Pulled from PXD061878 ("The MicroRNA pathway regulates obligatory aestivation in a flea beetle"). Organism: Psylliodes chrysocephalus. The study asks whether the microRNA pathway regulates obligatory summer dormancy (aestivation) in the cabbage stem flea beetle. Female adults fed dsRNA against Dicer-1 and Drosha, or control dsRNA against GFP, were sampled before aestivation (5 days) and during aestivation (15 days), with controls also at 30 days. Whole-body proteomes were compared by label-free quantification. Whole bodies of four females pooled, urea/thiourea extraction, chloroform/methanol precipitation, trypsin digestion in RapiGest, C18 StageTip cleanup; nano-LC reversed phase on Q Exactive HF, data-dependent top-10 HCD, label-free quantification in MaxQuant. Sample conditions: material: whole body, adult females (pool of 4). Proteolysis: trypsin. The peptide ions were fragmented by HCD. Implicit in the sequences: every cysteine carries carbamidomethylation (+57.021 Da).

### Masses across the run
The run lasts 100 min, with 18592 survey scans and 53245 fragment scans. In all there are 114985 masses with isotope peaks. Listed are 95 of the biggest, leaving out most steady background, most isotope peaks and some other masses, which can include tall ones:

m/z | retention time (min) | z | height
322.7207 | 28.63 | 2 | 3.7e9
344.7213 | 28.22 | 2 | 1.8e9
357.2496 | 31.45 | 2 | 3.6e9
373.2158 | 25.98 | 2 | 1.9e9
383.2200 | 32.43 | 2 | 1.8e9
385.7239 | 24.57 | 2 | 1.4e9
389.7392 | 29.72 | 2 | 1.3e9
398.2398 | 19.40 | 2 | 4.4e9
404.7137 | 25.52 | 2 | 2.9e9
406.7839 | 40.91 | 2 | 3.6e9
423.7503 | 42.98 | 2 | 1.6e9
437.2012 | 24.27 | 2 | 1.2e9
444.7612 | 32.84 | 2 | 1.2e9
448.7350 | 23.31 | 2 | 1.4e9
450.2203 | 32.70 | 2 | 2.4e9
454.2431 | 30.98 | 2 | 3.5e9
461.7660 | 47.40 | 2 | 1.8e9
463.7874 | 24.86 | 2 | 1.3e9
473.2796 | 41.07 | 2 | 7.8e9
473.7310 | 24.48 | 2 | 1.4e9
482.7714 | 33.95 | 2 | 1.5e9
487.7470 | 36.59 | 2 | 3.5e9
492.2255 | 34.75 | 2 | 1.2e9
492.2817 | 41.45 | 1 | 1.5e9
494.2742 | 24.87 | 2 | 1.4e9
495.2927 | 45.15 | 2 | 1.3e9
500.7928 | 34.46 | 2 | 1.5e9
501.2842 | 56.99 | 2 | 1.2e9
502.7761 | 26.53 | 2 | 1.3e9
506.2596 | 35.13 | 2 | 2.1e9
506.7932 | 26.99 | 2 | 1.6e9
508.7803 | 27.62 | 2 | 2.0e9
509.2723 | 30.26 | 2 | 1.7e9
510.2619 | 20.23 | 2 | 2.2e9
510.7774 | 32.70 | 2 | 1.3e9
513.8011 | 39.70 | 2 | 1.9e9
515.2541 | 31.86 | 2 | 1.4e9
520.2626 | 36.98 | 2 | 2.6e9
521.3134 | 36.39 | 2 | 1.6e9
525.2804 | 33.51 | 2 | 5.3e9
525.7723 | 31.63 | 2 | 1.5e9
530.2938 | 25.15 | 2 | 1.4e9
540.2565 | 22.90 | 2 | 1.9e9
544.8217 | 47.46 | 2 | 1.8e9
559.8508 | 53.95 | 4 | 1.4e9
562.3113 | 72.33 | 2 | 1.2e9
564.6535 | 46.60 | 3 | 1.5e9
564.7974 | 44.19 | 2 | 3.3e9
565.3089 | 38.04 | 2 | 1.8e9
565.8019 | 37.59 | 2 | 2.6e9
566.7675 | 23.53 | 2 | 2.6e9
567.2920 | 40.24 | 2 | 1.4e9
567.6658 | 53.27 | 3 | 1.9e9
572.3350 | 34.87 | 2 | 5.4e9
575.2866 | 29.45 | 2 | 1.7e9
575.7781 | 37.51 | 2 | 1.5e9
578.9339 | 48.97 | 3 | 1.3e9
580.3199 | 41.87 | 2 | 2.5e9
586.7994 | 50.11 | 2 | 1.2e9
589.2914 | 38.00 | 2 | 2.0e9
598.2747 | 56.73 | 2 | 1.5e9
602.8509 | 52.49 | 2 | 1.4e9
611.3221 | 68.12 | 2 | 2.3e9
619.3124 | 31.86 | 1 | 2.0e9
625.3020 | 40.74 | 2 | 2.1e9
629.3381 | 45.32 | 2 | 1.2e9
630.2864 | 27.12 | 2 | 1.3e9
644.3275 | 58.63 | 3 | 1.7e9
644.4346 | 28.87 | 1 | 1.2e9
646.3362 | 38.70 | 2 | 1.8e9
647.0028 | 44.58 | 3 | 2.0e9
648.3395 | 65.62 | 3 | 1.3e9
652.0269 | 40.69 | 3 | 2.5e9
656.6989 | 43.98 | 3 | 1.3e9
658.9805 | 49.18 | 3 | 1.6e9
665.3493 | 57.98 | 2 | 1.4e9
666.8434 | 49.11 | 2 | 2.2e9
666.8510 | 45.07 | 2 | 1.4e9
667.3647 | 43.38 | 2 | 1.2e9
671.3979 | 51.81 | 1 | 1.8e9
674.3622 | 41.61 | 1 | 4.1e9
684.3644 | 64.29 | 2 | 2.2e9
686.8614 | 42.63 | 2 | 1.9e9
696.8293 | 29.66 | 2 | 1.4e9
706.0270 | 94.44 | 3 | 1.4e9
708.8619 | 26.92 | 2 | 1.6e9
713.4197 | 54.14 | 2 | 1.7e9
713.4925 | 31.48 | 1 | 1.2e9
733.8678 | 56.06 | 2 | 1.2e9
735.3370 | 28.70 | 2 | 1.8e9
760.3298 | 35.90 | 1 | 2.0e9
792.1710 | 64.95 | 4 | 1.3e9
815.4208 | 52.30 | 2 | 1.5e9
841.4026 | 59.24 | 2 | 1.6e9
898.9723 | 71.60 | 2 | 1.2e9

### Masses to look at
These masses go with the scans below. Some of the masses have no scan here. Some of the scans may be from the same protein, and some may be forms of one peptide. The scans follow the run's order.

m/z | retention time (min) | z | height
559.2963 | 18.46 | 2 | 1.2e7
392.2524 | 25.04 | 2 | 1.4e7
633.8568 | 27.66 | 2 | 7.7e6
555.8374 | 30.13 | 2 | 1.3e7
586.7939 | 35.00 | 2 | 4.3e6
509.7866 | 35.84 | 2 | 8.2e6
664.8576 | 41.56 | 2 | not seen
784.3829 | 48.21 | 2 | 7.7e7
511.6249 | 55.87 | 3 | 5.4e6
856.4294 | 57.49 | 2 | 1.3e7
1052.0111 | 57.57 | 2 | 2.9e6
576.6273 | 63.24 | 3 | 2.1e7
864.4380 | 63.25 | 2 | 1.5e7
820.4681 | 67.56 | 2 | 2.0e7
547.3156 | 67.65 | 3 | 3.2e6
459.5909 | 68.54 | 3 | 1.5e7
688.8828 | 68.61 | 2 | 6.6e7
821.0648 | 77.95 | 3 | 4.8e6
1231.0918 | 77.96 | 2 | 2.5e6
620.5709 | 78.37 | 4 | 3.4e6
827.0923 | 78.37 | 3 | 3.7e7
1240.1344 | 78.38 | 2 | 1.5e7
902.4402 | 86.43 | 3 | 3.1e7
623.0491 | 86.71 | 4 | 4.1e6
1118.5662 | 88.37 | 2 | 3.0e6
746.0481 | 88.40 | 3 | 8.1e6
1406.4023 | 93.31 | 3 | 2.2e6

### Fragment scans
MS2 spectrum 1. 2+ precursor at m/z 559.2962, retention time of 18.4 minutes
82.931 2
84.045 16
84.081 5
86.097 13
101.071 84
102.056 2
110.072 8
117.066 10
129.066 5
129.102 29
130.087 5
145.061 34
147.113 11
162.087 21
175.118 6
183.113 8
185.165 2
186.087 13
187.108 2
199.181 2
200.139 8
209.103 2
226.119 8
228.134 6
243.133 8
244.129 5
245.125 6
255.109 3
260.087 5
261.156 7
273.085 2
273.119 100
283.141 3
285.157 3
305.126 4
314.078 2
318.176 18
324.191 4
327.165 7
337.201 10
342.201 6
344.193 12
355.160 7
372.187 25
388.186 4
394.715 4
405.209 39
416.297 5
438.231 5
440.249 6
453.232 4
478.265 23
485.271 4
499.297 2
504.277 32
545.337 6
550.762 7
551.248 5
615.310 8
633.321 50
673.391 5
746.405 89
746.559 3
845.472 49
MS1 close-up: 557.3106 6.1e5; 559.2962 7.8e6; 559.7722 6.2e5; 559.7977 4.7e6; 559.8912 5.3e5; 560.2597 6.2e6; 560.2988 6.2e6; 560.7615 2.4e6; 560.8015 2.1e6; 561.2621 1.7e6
Shortlist:
* SGQVLEVSGNK | very strong, 99%
Annotated peaks: 273.12 [b3] | 746.41 [y7] | 101.07 [Imm-Q] | 633.32 [y6] | 845.47 [y8] | 405.21 [y4] | 145.06 [b2] | 504.28 [y5] | 129.10 [y1-H2O] | 372.19 [b4] | 478.27 [y9-H2O++] | 318.18 [y3] | 84.05 [Imm-E-H2O] | 186.09 [int. GQ] | 86.10 [Imm-L/I] | 344.19 [a4] | 147.11 [y1] | 117.07 [a2] | 243.13 [int. LE] | 615.31 [y6-H2O] | 200.14 [int. QV-CO] | 355.16 [b4-NH3] | 261.16 [y2] | 228.13 [int. QV] | 245.13 [a3] | 342.20 [int. VLE] | 84.08 [Imm-K-NH3] | 130.09 [y1-NH3] | 244.13 [y2-NH3] | 324.19 [int. VLE-H2O] | 388.19 [y4-NH3] | 485.27 [b5] | 285.16 [int. GQV] | 255.11 [b3-H2O] | 187.11 [int. VS] | 102.06 [Imm-E]

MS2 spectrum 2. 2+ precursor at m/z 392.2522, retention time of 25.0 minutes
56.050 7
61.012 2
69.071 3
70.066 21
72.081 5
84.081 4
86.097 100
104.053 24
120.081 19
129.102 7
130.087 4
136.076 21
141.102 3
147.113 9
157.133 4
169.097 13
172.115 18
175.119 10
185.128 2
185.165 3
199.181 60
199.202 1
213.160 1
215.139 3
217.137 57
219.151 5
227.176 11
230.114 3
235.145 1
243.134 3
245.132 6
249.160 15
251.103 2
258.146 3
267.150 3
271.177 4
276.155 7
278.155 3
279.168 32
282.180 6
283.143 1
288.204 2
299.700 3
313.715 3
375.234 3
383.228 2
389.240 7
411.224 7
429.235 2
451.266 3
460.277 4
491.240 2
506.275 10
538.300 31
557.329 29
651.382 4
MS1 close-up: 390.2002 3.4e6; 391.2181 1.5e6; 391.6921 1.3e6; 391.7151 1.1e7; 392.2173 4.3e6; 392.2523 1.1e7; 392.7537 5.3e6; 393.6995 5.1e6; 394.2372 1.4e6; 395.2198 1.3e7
Shortlist:
* IIPAIEK | strong, 95%
Annotated peaks: 86.10 [Imm-L/I] | 199.18 [a2] | 279.17 [y5++] | 557.33 [y5] | 70.07 [Imm-P] | 169.10 [int. PA] | 227.18 [b2] | 147.11 [y1] | 276.16 [y2] | 389.24 [y3] | 411.22 [int. PAIE] | 129.10 [y1-H2O] | 282.18 [int. IPA] | 460.28 [y4] | 130.09 [y1-NH3] | 84.08 [Imm-K-NH3] | 157.13 [int. AI-CO] | 215.14 [int. IE-CO] | 141.10 [int. PA-CO] | 258.15 [y2-H2O] | 243.13 [int. IE] | 185.13 [int. AI]

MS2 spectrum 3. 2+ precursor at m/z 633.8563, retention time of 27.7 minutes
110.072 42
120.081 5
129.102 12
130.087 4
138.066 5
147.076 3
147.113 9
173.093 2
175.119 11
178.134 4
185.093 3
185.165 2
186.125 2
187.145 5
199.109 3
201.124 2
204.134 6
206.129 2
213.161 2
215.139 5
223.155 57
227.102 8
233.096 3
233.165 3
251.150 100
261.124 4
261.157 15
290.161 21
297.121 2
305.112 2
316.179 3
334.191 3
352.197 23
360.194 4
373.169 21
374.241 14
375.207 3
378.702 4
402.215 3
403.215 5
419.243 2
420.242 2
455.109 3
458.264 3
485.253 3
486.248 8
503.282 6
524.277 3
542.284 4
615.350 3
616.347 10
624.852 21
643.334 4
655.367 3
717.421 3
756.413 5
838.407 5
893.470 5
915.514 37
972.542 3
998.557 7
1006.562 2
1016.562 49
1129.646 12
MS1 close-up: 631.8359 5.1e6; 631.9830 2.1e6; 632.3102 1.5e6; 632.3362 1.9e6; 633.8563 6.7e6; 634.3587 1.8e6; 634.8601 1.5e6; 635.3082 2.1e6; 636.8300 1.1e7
Shortlist:
* HLTPTTLELGGK | very strong, 99%
Annotated peaks: 251.15 [b2] | 223.16 [a2] | 1016.56 [y10] | 110.07 [Imm-H] | 915.51 [y9] | 352.20 [b3] | 624.85 [precursor-H2O++] | 261.16 [y3] | 374.24 [y4] | 129.10 [y1-H2O] | 1129.65 [y11] | 147.11 [y1] | 998.56 [y10-H2O] | 204.13 [y2] | 503.28 [y5] | 893.47 [b8] | 187.15 [int. LT-CO] | 215.14 [int. LT] | 542.28 [int. PTTLE] | 130.09 [y1-NH3] | 717.42 [y7] | 458.26 [y9++] | 199.11 [int. TP] | 334.19 [b3-H2O] | 655.37 [int. PTTLEL] | 186.13 [y2-H2O] | 1006.56 [b9]

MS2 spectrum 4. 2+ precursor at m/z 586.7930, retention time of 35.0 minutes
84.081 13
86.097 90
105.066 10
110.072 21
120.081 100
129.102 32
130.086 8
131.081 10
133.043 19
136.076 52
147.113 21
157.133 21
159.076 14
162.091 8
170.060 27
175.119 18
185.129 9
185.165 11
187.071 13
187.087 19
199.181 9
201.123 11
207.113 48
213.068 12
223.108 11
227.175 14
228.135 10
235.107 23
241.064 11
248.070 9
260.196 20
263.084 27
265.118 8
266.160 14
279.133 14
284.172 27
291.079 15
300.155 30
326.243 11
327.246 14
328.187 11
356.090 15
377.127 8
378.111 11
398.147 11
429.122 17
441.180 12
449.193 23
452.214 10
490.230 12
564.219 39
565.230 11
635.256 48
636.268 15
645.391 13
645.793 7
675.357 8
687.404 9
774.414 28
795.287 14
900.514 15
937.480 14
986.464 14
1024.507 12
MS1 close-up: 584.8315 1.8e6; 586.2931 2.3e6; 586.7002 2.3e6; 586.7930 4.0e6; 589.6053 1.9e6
Shortlist:
* FSYETFIHK with an M+1 precursor | moderate, 80%
Annotated peaks: 120.08 [Imm-F] | 86.10 [Imm-L/I] | 136.08 [Imm-Y] | 207.11 [a2] | 129.10 [y1-H2O] | 774.41 [y6] | 284.17 [y2] | 235.11 [b2] | 147.11 [y1] | 110.07 [Imm-H] | 266.16 [y2-H2O] | 937.48 [y7] | 84.08 [Imm-K-NH3] | 1024.51 [y8] | 130.09 [y1-NH3]

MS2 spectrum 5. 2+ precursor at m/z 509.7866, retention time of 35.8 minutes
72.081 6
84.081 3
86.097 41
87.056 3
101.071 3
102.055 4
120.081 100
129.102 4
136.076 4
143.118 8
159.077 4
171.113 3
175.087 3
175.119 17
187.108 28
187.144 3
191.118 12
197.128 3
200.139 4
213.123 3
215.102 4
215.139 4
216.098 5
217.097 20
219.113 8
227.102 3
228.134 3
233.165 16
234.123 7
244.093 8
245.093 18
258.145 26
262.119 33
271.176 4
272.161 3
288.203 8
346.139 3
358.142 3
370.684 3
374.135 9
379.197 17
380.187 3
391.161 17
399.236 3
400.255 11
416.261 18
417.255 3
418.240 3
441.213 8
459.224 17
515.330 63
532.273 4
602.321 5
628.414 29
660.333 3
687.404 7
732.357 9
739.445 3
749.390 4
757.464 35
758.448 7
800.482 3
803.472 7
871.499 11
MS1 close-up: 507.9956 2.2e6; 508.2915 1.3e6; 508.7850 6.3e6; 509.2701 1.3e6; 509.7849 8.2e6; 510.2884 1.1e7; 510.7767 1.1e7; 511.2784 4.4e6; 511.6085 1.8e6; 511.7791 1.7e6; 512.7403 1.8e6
Shortlist:
* FNEIVQLR | very strong, 99%
Annotated peaks: 120.08 [Imm-F] | 515.33 [y4] | 86.10 [Imm-L/I] | 262.12 [b2] | 628.41 [y5] | 245.09 [b2-NH3] | 416.26 [y3] | 175.12 [y1] | 391.16 [b3] | 871.50 [y7] | 374.14 [b3-NH3] | 244.09 [int. NE] | 288.20 [y2] | 234.12 [a2] | 72.08 [Imm-V] | 216.10 [int. NE-CO] | 102.06 [Imm-E] | 271.18 [y2-NH3] | 200.14 [int. VQ-CO] | 399.24 [y3-NH3] | 228.13 [int. VQ] | 87.06 [Imm-N] | 101.07 [Imm-Q] | 739.45 [y6-H2O]

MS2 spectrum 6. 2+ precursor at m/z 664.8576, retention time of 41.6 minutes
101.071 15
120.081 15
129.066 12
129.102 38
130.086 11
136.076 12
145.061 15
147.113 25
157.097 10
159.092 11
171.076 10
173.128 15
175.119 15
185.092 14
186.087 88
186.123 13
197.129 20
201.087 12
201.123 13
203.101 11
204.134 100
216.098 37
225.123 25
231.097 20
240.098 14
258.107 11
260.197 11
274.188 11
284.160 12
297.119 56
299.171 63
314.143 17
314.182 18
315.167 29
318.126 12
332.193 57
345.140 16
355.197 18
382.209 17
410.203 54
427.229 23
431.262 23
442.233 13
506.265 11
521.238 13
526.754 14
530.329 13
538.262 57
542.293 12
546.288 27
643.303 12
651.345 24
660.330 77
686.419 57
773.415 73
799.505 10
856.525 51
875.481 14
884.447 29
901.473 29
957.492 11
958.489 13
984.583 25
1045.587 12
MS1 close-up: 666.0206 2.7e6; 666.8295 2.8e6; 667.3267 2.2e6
Shortlist:
* SGAEQGIGVELIR | strong, 90%
Annotated peaks: 686.42 [y6] | 856.53 [y8] | 216.10 [b3] | 984.58 [y9] | 345.14 [b4] | 101.07 [Imm-Q] | 175.12 [y1] | 145.06 [b2] | 530.33 [y4] | 643.30 [b7] | 799.51 [y7]
Likely also present: QLGQQLNDVQGK [z=2] - 147.11 [y1] | 204.13 [y2] | 299.17 [b3] | 332.19 [y3] | 427.23 [b4] | 431.26 [y4] | 546.29 [y5] | 660.33 [y6] | 773.42 [y7] | 901.47 [y8]

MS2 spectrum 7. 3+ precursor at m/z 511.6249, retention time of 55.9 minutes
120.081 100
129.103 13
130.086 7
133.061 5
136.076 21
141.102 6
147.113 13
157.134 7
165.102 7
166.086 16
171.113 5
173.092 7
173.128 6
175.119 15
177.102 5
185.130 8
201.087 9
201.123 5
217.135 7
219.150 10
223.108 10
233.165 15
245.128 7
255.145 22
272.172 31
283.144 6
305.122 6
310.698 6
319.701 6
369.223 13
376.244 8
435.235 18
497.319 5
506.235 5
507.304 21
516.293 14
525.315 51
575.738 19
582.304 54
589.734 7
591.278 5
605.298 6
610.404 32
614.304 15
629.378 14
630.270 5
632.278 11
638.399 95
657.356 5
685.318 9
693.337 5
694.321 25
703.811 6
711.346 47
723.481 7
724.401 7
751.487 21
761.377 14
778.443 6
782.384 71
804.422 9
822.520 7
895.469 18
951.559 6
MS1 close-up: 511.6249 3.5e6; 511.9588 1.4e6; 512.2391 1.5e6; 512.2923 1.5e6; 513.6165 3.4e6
Shortlist:
* RIPASILAEFYPR | very strong, 99%
Annotated peaks: 120.08 [Imm-F] | 638.40 [b6] | 782.38 [y6] | 582.30 [y4] | 525.32 [b5] | 711.35 [y5] | 610.40 [a6] | 272.17 [y2] | 694.32 [y5-NH3] | 255.15 [y2-NH3] | 751.49 [b7] | 507.30 [b5-H2O] | 136.08 [Imm-Y] | 895.47 [y7] | 435.24 [y3] | 175.12 [y1] | 201.09 [int. AE] | 376.24 [b7++] | 185.13 [int. LA] | 157.13 [int. LA-CO] | 822.52 [b8] | 173.09 [int. AE-CO] | 173.13 [int. SI-CO] | 319.70 [b6++] | 951.56 [b9] | 310.70 [b6-H2O++] | 283.14 [y4-NH3++] | 201.12 [int. SI] | 497.32 [a5] | 693.34 [y5-H2O]

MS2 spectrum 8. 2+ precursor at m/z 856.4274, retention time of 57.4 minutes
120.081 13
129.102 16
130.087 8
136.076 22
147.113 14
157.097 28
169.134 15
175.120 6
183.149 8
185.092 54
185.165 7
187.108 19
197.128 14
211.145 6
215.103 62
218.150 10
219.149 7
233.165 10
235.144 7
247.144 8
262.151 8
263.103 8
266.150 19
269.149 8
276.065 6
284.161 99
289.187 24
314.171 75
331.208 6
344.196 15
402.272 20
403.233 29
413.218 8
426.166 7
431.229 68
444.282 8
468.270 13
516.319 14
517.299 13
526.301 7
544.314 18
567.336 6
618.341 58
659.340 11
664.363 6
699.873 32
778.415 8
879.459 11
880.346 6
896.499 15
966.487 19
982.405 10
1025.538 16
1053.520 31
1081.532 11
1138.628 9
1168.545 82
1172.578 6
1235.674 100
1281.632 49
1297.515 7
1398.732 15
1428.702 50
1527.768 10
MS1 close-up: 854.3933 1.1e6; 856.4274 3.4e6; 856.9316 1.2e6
Shortlist:
* SPVFIDSSTNFDIAAK | very strong, 99%
Annotated peaks: 284.16 [b3] | 1168.55 [y11] | 431.23 [b4] | 185.09 [b2] | 1428.70 [y13] | 1281.63 [y12] | 1053.52 [y10] | 403.23 [a4] | 157.10 [a2] | 289.19 [y3] | 402.27 [y4] | 266.15 [b3-H2O] | 966.49 [y9] | 544.31 [b5] | 129.10 [y1-H2O] | 344.20 [int. PVF] | 169.13 [int. PV-CO] | 516.32 [a5] | 147.11 [y1] | 197.13 [int. PV] | 120.08 [Imm-F] | 517.30 [y5] | 659.34 [b6] | 879.46 [y8] | 218.15 [y2] | 1527.77 [y14] | 263.10 [int. FD] | 413.22 [b4-H2O] | 247.14 [int. VF] | 130.09 [y1-NH3] | 778.42 [y7] | 219.15 [int. VF-CO] | 526.30 [b5-H2O] | 664.36 [y6]
Likely also present: DVVYPLESELVHGVR [z=2] - 175.12 [y1] | 215.10 [b2] | 314.17 [b3] | 331.21 [y3] | 468.27 [y4] | 567.34 [y5] | 896.50 [y8] | 1025.54 [y9] | 1138.63 [y10] | 1235.67 [y11] | 1398.73 [y12]

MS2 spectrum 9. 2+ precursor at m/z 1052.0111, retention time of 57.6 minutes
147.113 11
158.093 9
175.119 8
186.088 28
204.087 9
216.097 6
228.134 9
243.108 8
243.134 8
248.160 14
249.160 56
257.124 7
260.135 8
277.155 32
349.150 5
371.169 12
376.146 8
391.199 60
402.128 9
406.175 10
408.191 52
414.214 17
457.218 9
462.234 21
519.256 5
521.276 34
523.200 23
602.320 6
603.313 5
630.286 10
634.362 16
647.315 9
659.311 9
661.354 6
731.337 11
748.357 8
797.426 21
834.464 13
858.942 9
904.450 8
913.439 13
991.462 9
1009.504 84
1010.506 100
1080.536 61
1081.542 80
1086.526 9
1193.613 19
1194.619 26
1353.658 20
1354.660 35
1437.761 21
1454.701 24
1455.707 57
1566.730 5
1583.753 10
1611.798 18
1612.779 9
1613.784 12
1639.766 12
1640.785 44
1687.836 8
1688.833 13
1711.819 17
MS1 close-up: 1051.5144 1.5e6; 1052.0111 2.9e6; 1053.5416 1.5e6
Shortlist:
* YINAGQTCIAPDYLLCTK with an M+2 precursor | very strong, 98%
Annotated peaks: 1010.51 [y8 iso1] | 1009.50 [y8] | 1081.54 [y9 iso1] | 1080.54 [y9] | 391.20 [b3] | 1455.71 [y12 iso1] | 249.16 [a2] | 408.19 [y3] | 1354.66 [y11 iso1] | 521.28 [y4] | 277.16 [b2] | 186.09 [int. NA] | 1194.62 [y10 iso1] | 1454.70 [y12] | 462.23 [b4] | 797.43 [y6] | 1353.66 [y11] | 1193.61 [y10] | 634.36 [y5] | 248.16 [y2] | 371.17 [int. NAGQ] | 1639.77 [y14] | 731.34 [b7-NH3] | 147.11 [y1] | 630.29 [b6-NH3] | 647.32 [b6] | 228.13 [int. IN] | 158.09 [int. NA-CO] | 748.36 [b7] | 243.11 [int. NAG] | 257.12 [int. AGQ] | 602.32 [int. PDYLL] | 519.26 [b5]

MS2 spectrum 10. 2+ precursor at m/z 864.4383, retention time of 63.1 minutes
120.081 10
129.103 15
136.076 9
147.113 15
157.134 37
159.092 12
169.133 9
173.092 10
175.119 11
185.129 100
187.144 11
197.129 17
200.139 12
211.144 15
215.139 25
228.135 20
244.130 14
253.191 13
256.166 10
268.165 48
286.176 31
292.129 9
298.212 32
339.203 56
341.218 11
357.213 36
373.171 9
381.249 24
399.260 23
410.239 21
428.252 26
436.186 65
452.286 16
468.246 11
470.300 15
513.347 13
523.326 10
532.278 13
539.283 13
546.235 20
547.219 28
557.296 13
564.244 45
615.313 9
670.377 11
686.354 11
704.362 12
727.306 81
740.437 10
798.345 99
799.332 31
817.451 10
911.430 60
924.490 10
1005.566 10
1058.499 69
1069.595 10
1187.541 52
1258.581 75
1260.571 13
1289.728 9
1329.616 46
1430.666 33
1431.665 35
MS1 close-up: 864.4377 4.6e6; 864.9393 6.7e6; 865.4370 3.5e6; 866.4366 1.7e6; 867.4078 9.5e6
Shortlist:
* LALTAAEFLAYQCEK | very strong, 99%
Annotated peaks: 185.13 [b2] | 798.35 [y6] | 727.31 [y5] | 1258.58 [y10] | 1058.50 [y8] | 436.19 [y3] | 911.43 [y7] | 1187.54 [y9] | 268.17 [int. ALT-H2O] | 1329.62 [y11] | 564.24 [y4] | 157.13 [a2] | 357.21 [int. ALTA] | 1431.67 [y12 iso1] | 1430.67 [y12] | 298.21 [b3] | 286.18 [int. ALT] | 547.22 [y4-NH3] | 215.14 [int. LT] | 381.25 [b4-H2O] | 399.26 [b4] | 546.24 [y4-H2O] | 197.13 [int. LT-H2O] | 452.29 [b5-H2O] | 129.10 [y1-H2O] | 470.30 [b5] | 147.11 [y1] | 244.13 [int. TAA] | 187.14 [int. LT-CO] | 670.38 [b7] | 523.33 [b6-H2O] | 173.09 [int. TA] | 120.08 [Imm-F] | 817.45 [b8] | 136.08 [Imm-Y] | 373.17 [int. TAAE] | 292.13 [int. YQ]

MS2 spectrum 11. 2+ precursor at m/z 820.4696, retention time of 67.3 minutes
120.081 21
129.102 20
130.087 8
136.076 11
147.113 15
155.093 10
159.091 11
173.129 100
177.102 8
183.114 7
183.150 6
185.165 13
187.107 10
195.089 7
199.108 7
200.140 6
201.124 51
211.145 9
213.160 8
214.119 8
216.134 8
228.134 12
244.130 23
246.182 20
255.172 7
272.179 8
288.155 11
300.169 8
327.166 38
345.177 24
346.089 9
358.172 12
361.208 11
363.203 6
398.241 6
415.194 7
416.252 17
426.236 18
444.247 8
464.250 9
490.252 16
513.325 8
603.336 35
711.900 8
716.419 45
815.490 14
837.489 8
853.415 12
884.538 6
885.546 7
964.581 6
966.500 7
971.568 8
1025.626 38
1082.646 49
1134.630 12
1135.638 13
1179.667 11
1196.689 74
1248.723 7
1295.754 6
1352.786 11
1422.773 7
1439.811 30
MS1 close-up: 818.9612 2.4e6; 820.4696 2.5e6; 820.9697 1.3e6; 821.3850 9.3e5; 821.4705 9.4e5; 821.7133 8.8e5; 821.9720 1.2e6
Shortlist:
* TVSGVNGPLVILEDVK | very strong, 99%
Annotated peaks: 173.13 [a2] | 1196.69 [y11] | 201.12 [b2] | 1082.65 [y10] | 716.42 [y6] | 327.17 [b4-H2O] | 1025.63 [y9] | 603.34 [y5] | 1439.81 [y14] | 345.18 [b4] | 244.13 [int. VSG] | 129.10 [y1-H2O] | 246.18 [y2] | 426.24 [b5-H2O] | 416.25 [a5] | 490.25 [y4] | 147.11 [y1] | 815.49 [y7] | 185.17 [int. LV-CO] | 358.17 [int. SGVN] | 1352.79 [y13] | 361.21 [y3] | 1179.67 [y11-NH3] | 288.16 [b3] | 187.11 [int. VS] | 211.15 [int. PL] | 444.25 [b5] | 130.09 [y1-NH3] | 213.16 [int. LV] | 214.12 [int. VN] | 711.90 [y14-NH3++] | 1422.77 [y14-NH3] | 183.11 [b2-H2O] | 183.15 [int. PL-CO] | 1295.75 [y12]

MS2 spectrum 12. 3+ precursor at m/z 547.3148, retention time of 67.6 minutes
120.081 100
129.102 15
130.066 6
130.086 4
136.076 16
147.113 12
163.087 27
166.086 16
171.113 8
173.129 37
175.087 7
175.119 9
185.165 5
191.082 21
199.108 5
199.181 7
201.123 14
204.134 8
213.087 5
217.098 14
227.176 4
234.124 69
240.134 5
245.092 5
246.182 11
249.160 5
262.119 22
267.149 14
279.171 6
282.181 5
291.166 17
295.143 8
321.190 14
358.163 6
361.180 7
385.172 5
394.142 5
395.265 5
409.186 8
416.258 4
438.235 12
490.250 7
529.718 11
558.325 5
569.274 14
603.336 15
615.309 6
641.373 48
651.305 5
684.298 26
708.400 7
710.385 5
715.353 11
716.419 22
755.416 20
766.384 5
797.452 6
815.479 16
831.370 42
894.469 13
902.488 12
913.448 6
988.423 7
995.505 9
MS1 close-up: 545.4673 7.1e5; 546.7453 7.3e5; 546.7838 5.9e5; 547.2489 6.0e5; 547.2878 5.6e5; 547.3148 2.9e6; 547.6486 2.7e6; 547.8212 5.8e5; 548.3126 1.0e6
The same neutral mass as scan 11, in a different charge state and at about the same time. Shared peaks include that scan's b2, y1, y2, y4, y5 and y6.
Shortlist:
* TVSGVNGPLVILEDVK | very strong, 99%
Annotated peaks: 173.13 [a2] | 716.42 [y6] | 129.10 [y1-H2O] | 603.34 [y5] | 201.12 [b2] | 147.11 [y1] | 246.18 [y2] | 490.25 [y4] | 615.31 [b7] | 130.09 [y1-NH3]
Likely also present: NFFDMFSGK [z=2] - 204.13 [y2] | 262.12 [b2] | 291.17 [y3] | 409.19 [b3] | 438.24 [y4] | 569.27 [y5] | 684.30 [y6] | 831.37 [y7]

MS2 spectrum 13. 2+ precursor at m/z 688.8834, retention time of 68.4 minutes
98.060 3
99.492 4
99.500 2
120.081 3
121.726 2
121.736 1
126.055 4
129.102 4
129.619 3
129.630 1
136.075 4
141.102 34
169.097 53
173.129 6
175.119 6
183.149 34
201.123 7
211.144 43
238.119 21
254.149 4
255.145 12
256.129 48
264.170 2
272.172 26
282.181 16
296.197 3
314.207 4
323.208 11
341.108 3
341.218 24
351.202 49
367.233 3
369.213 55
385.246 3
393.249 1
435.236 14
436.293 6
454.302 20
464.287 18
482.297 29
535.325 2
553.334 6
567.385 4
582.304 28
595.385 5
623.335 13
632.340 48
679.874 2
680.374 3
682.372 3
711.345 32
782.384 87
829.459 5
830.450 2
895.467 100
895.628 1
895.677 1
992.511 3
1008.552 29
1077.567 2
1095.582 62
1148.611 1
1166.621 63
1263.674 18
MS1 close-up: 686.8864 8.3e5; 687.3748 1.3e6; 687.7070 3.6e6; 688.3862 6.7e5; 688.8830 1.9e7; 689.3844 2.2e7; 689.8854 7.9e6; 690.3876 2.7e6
Compared with scan 7, this peptide measures about 156.10 Da lighter. The peaks in common include scan 7's y1, y2, y3, y4, y5, y6 and y7. Shifted by that mass: that scan's b5 to 369.21 (b4 here), b6 to 482.30 (b5 here), b7 to 595.39 (b6 here).
Shortlist:
* IPASILAEFYPR | very strong, 99%
Annotated peaks: 895.47 [y7] | 782.38 [y6] | 1166.62 [y10] | 1095.58 [y9] | 369.21 [b4] | 169.10 [int. PA] | 351.20 [b4-H2O] | 632.34 [y11++] | 256.13 [int. PAS] | 211.14 [b2] | 183.15 [a2] | 141.10 [int. PA-CO] | 711.35 [y5] | 1008.55 [y8] | 482.30 [b5] | 582.30 [y4] | 272.17 [y2] | 341.22 [a4] | 238.12 [int. PAS-H2O] | 454.30 [a5] | 464.29 [b5-H2O] | 1263.67 [y11] | 282.18 [b3] | 435.24 [y3] | 623.34 [y11-H2O++] | 255.15 [y2-NH3] | 201.12 [int. SI] | 173.13 [int. SI-CO] | 553.33 [int. PASILA] | 175.12 [y1] | 595.39 [b6] | 136.08 [Imm-Y] | 314.21 [int. SIL] | 567.39 [a6] | 296.20 [int. SIL-H2O] | 120.08 [Imm-F] | 680.37 [precursor-NH3++] | 385.25 [int. ASIL] | 679.87 [precursor-H2O++] | 1077.57 [y9-H2O] | 264.17 [b3-H2O] | 1148.61 [y10-H2O]

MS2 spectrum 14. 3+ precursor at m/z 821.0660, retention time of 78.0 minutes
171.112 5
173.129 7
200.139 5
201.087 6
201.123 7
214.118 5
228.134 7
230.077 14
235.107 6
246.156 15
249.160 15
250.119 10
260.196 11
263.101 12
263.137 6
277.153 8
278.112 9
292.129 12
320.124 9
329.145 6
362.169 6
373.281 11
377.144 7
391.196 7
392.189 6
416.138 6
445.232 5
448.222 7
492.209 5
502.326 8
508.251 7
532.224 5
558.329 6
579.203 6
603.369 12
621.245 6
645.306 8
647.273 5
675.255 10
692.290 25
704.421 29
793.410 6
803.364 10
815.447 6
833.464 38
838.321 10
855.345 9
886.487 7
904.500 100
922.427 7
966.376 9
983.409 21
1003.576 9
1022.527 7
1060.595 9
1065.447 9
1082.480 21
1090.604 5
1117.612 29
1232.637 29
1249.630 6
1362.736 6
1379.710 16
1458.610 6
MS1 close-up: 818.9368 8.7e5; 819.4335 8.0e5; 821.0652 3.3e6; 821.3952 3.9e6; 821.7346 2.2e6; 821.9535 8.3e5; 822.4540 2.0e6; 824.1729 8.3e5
Shortlist:
* YLDNDAYQVFDGGVAETTELLK | very strong, 99%
Annotated peaks: 904.50 [y8] | 833.46 [y7] | 1117.61 [y11] | 1232.64 [y12] | 704.42 [y6] | 692.29 [b6] | 1082.48 [b9] | 983.41 [b8] | 1379.71 [y13] | 249.16 [a2] | 230.08 [int. DN] | 603.37 [y5] | 263.10 [int. FD] | 292.13 [int. YQ] | 260.20 [y2] | 373.28 [y3] | 838.32 [b7-NH3] | 675.26 [b6-NH3] | 1060.60 [y10] | 1065.45 [b9-NH3] | 320.12 [int. FDG] | 855.35 [b7] | 1003.58 [y9] | 966.38 [b8-NH3] | 502.33 [y4] | 277.15 [b2] | 391.20 [int. YQV] | 228.13 [int. QV] | 377.14 [int. FDGG] | 886.49 [y8-H2O] | 329.15 [int. DGGV] | 621.25 [b5] | 392.19 [b3] | 1458.61 [b13] | 815.45 [y7-H2O] | 201.09 [int. AE] | 362.17 [int. VFD] | 235.11 [int. AY] | 171.11 [int. VA] | 445.23 [int. TTEL] | 200.14 [int. QV-CO] | 214.12 [int. GGV]

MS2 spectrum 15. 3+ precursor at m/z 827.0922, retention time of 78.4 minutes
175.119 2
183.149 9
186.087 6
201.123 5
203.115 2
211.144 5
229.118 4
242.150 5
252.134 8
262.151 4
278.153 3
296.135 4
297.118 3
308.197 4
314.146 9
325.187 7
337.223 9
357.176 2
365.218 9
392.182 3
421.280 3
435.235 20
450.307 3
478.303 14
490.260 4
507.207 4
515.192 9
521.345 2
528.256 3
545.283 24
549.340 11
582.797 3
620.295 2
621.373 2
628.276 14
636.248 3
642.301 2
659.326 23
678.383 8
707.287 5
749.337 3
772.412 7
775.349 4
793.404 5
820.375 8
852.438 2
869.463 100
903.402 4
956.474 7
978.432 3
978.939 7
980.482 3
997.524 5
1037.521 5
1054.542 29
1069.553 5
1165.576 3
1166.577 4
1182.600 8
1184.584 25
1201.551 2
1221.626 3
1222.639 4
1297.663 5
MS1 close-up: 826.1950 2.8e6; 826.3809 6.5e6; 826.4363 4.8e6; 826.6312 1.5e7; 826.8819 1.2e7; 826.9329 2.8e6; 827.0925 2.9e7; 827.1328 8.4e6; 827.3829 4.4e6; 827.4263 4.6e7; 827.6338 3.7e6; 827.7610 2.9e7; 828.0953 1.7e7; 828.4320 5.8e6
Shortlist:
* GPPILAEDYLDIQGQPINPWSR | very strong, 99%
Annotated peaks: 869.46 [y7] | 1054.54 [y9] | 1184.58 [b11] | 545.28 [y4] | 659.33 [y5] | 435.24 [y7++] | 478.30 [b5] | 549.34 [b6] | 365.22 [b4] | 183.15 [int. PI-CO] | 314.15 [int. QGQ] | 337.22 [a4] | 1182.60 [y10] | 678.38 [b7] | 252.13 [b3] | 325.19 [int. PIN] | 956.47 [b9] | 772.41 [y6] | 186.09 [int. QG] | 793.40 [b8] | 1069.55 [b10] | 997.52 [y8] | 242.15 [int. IQ] | 1297.66 [b12] | 1037.52 [y9-NH3] | 201.12 [int. LD-CO] | 211.14 [int. PI] | 308.20 [int. PPI] | 507.21 [int. DYLD] | 1166.58 [b11-H2O] | 229.12 [int. LD] | 262.15 [y2] | 490.26 [y8-H2O++] | 450.31 [a5] | 1165.58 [y10-NH3] | 392.18 [int. DYL] | 421.28 [int. PPIL] | 528.26 [y4-NH3] | 582.80 [y10-H2O++] | 852.44 [y7-NH3] | 357.18 [int. DIQ] | 175.12 [y1] | 642.30 [y5-NH3] | 521.35 [a6]

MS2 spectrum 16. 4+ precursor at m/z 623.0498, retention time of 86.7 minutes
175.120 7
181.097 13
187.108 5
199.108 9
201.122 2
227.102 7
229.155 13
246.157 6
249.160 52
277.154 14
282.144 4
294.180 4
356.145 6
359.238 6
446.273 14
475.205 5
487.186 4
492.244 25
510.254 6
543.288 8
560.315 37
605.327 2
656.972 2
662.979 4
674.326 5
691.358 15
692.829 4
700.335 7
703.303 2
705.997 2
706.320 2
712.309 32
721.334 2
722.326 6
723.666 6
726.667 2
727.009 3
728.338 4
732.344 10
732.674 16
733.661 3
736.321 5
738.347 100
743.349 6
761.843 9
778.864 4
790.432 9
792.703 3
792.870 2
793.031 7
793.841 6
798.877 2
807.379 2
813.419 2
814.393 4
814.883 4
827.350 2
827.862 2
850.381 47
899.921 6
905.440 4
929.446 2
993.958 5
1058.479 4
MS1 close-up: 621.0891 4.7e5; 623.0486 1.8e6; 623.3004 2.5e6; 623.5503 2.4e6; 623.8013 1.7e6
Shortlist:
* IYPEEMIQTGISAIDVMNSIAR with a calcium ion in place of two protons (+37.947 Da); the site is not settled | strong, 90%
Annotated peaks: 249.16 [a2] | 560.32 [y5] | 691.36 [y6] | 277.15 [b2] | 446.27 [y4] | 790.43 [y7] | 543.29 [y5-NH3] | 175.12 [y1] | 359.24 [y3] | 743.35 [y14++] | 246.16 [y2] | 356.15 [int. PEE] | 674.33 [y6-NH3] | 993.96 [y18++] | 487.19 [int. PEEM] | 692.83 [y13++] | 1058.48 [y19++] | 807.38 [y15++] | 929.45 [y17++] | 798.88 [y15-NH3++]

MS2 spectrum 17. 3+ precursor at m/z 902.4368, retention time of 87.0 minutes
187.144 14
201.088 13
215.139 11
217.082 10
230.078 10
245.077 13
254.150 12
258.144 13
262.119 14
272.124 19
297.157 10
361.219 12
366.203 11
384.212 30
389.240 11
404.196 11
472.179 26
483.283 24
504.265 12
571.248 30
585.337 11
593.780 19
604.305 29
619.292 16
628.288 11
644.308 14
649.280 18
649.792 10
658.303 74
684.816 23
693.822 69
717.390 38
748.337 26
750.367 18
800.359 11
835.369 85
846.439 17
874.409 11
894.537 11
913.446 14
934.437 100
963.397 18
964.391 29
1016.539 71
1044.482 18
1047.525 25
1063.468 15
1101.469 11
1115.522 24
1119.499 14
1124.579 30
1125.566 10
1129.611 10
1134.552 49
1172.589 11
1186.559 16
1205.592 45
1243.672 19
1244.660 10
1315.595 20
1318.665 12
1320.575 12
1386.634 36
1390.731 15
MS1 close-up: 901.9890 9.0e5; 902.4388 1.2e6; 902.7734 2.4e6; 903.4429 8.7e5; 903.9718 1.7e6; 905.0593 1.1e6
Shortlist: unassigned
Some peaks fit a peptide that may have been co-isolated: DNNQVADDGVESAFNLLGEINESVR [z=3] - 230.08 [b2] | 361.22 [y3] | 472.18 [b4] | 571.25 [b5] | 604.31 [y5] | 717.39 [y6] | 1016.54 [y9] | 1243.67 [y11] | 1390.73 [y12]

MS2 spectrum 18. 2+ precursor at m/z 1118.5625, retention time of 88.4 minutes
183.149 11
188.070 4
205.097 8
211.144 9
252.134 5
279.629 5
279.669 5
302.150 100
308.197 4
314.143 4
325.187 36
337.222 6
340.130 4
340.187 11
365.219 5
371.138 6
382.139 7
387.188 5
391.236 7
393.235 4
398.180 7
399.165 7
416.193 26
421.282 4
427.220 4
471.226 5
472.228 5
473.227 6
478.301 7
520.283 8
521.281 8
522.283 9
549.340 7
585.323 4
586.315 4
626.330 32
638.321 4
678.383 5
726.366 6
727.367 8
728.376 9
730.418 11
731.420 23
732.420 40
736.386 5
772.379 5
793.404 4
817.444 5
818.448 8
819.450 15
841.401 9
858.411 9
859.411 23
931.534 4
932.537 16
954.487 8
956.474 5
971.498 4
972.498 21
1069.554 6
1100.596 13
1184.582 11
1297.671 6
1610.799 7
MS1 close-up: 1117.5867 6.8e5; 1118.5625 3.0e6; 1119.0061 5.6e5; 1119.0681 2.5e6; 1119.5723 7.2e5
Relative to scan 15, the neutral mass is about 243.14 Da lighter. The peaks in common include that scan's b5, b6, b7, b8, b9, b10, b11 and b12. Moved by the same mass: scan 15's y5 to 416.19 (y3 here), y7 to 626.33 (y5 here).
Shortlist:
* GPPILAEDYLDIQGQPINPW | very strong, 99%
Annotated peaks: 302.15 [y2] | 325.19 [int. PIN] | 626.33 [y5] | 416.19 [y3] | 1184.58 [b11] | 205.10 [y1] | 1610.80 [b15] | 398.18 [y3-H2O] | 399.17 [y3-NH3] | 478.30 [b5] | 549.34 [b6] | 337.22 [a4] | 1069.55 [b10] | 1297.67 [b12] | 678.38 [b7] | 956.47 [b9] | 365.22 [b4] | 252.13 [b3] | 308.20 [int. PPI] | 421.28 [int. PPIL] | 314.14 [int. QGQ] | 793.40 [b8]

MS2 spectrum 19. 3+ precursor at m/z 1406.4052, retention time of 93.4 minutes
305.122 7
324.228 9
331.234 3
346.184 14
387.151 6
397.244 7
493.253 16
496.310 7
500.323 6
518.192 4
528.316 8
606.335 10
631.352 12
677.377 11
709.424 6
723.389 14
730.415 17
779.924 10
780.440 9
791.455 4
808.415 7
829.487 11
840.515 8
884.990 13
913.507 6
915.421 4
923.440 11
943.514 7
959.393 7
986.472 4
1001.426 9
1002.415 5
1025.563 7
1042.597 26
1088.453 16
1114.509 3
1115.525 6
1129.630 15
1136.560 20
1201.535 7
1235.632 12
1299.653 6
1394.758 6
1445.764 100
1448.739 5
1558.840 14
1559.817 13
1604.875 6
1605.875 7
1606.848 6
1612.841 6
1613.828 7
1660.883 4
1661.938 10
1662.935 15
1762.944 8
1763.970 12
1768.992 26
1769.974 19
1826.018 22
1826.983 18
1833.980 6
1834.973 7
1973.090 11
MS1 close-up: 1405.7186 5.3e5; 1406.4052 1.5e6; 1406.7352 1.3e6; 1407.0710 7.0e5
Shortlist:
* YVAPTVVVNVSPTDGIMQEEIFGPILPIVNVDNAYEAIK with an M+2 precursor | strong, 90%
Annotated peaks: 1445.76 [y13] | 1768.99 [y16] | 1042.60 [b10] | 1826.02 [y17] | 1136.56 [y10] | 730.42 [b7] | 1129.63 [b11] | 723.39 [y13++] | 1558.84 [y14] | 884.99 [y16++] | 1235.63 [y11] | 631.35 [b6] | 1973.09 [y18] | 829.49 [b8] | 923.44 [y8] | 779.92 [y14++] | 324.23 [int. PIL] | 496.31 [int. PTVVV] | 808.42 [y7] | 1025.56 [b10-NH3] | 397.24 [int. PTVV] | 943.51 [b9] | 387.15 [int. QEE] | 1612.84 [b16] | 1833.98 [y34-NH3++] | 913.51 [y17++] | 518.19 [int. MQEE] | 331.23 [y3]

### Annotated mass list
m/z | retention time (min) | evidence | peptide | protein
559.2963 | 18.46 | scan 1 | SGQVLEVSGNK | Vacuolar proton pump subunit B (A0A9P0CH32)
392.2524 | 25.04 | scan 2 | IIPAIEK | Aldehyde dehydrogenase (A0A9P0CZM6)
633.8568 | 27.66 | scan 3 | HLTPTTLELGGK | Aldehyde dehydrogenase (A0A9P0CZM6)
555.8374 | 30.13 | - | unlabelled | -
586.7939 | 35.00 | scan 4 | FSYETFIHK with an M+1 precursor (uncertain) | Aldehyde dehydrogenase (A0A9P0CZM6), if the peptide is right
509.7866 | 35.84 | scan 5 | FNEIVQLR | Vacuolar proton pump subunit B (A0A9P0CH32)
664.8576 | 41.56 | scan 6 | SGAEQGIGVELIR | Uncharacterized protein (A0A9P0D805)
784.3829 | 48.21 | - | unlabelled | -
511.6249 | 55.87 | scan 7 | RIPASILAEFYPR | Vacuolar proton pump subunit B (A0A9P0CH32)
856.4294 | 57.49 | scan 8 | SPVFIDSSTNFDIAAK | Aldehyde dehydrogenase (A0A9P0CZM6)
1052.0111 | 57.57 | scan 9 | YINAGQTCIAPDYLLCTK with an M+2 precursor | Aldehyde dehydrogenase (A0A9P0CZM6)
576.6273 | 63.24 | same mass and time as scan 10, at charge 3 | LALTAAEFLAYQCEK | Vacuolar proton pump subunit B (A0A9P0CH32)
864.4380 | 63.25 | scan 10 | LALTAAEFLAYQCEK | Vacuolar proton pump subunit B (A0A9P0CH32)
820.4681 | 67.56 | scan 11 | TVSGVNGPLVILEDVK | Vacuolar proton pump subunit B (A0A9P0CH32)
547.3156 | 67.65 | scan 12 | TVSGVNGPLVILEDVK | Vacuolar proton pump subunit B (A0A9P0CH32)
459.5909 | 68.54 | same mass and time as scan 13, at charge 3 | IPASILAEFYPR | Vacuolar proton pump subunit B (A0A9P0CH32)
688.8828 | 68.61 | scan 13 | IPASILAEFYPR | Vacuolar proton pump subunit B (A0A9P0CH32)
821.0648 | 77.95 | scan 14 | YLDNDAYQVFDGGVAETTELLK | Aldehyde dehydrogenase (A0A9P0CZM6)
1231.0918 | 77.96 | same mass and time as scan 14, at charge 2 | YLDNDAYQVFDGGVAETTELLK | Aldehyde dehydrogenase (A0A9P0CZM6)
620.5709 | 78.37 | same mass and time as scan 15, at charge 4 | GPPILAEDYLDIQGQPINPWSR | Vacuolar proton pump subunit B (A0A9P0CH32)
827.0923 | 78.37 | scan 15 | GPPILAEDYLDIQGQPINPWSR | Vacuolar proton pump subunit B (A0A9P0CH32)
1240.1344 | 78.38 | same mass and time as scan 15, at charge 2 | GPPILAEDYLDIQGQPINPWSR | Vacuolar proton pump subunit B (A0A9P0CH32)
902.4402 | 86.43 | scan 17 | unlabelled | -
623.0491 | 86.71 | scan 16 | IYPEEMIQTGISAIDVMNSIAR plus a calcium ion in place of two protons (+37.947 Da), site not determined | Vacuolar proton pump subunit B (A0A9P0CH32)
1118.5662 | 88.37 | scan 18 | GPPILAEDYLDIQGQPINPW | Vacuolar proton pump subunit B (A0A9P0CH32)
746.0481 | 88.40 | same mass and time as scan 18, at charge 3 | GPPILAEDYLDIQGQPINPW | Vacuolar proton pump subunit B (A0A9P0CH32)
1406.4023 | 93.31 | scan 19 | YVAPTVVVNVSPTDGIMQEEIFGPILPIVNVDNAYEAIK with an M+2 precursor | Aldehyde dehydrogenase (A0A9P0CZM6)

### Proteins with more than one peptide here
- Scans 1, 5, 7, 10, 11, 12, 13, 15, 16 and 18: 9 peptides of Vacuolar proton pump subunit B (PSYICH_LOCUS592, A0A9P0CH32). These scans cover residues 34-49, 53-60, 68-78, 127-170, 263-277 and 480-492 of its 496 residues.
- Scans 2, 3, 8, 9, 14 and 19: 6 peptides of Aldehyde dehydrogenase (PSYICH_LOCUS11293, A0A9P0CZM6). These scans cover residues 159-180, 205-232, 239-256, 262-268 and 317-355 of its 494 residues. Scan 4 may belong here too.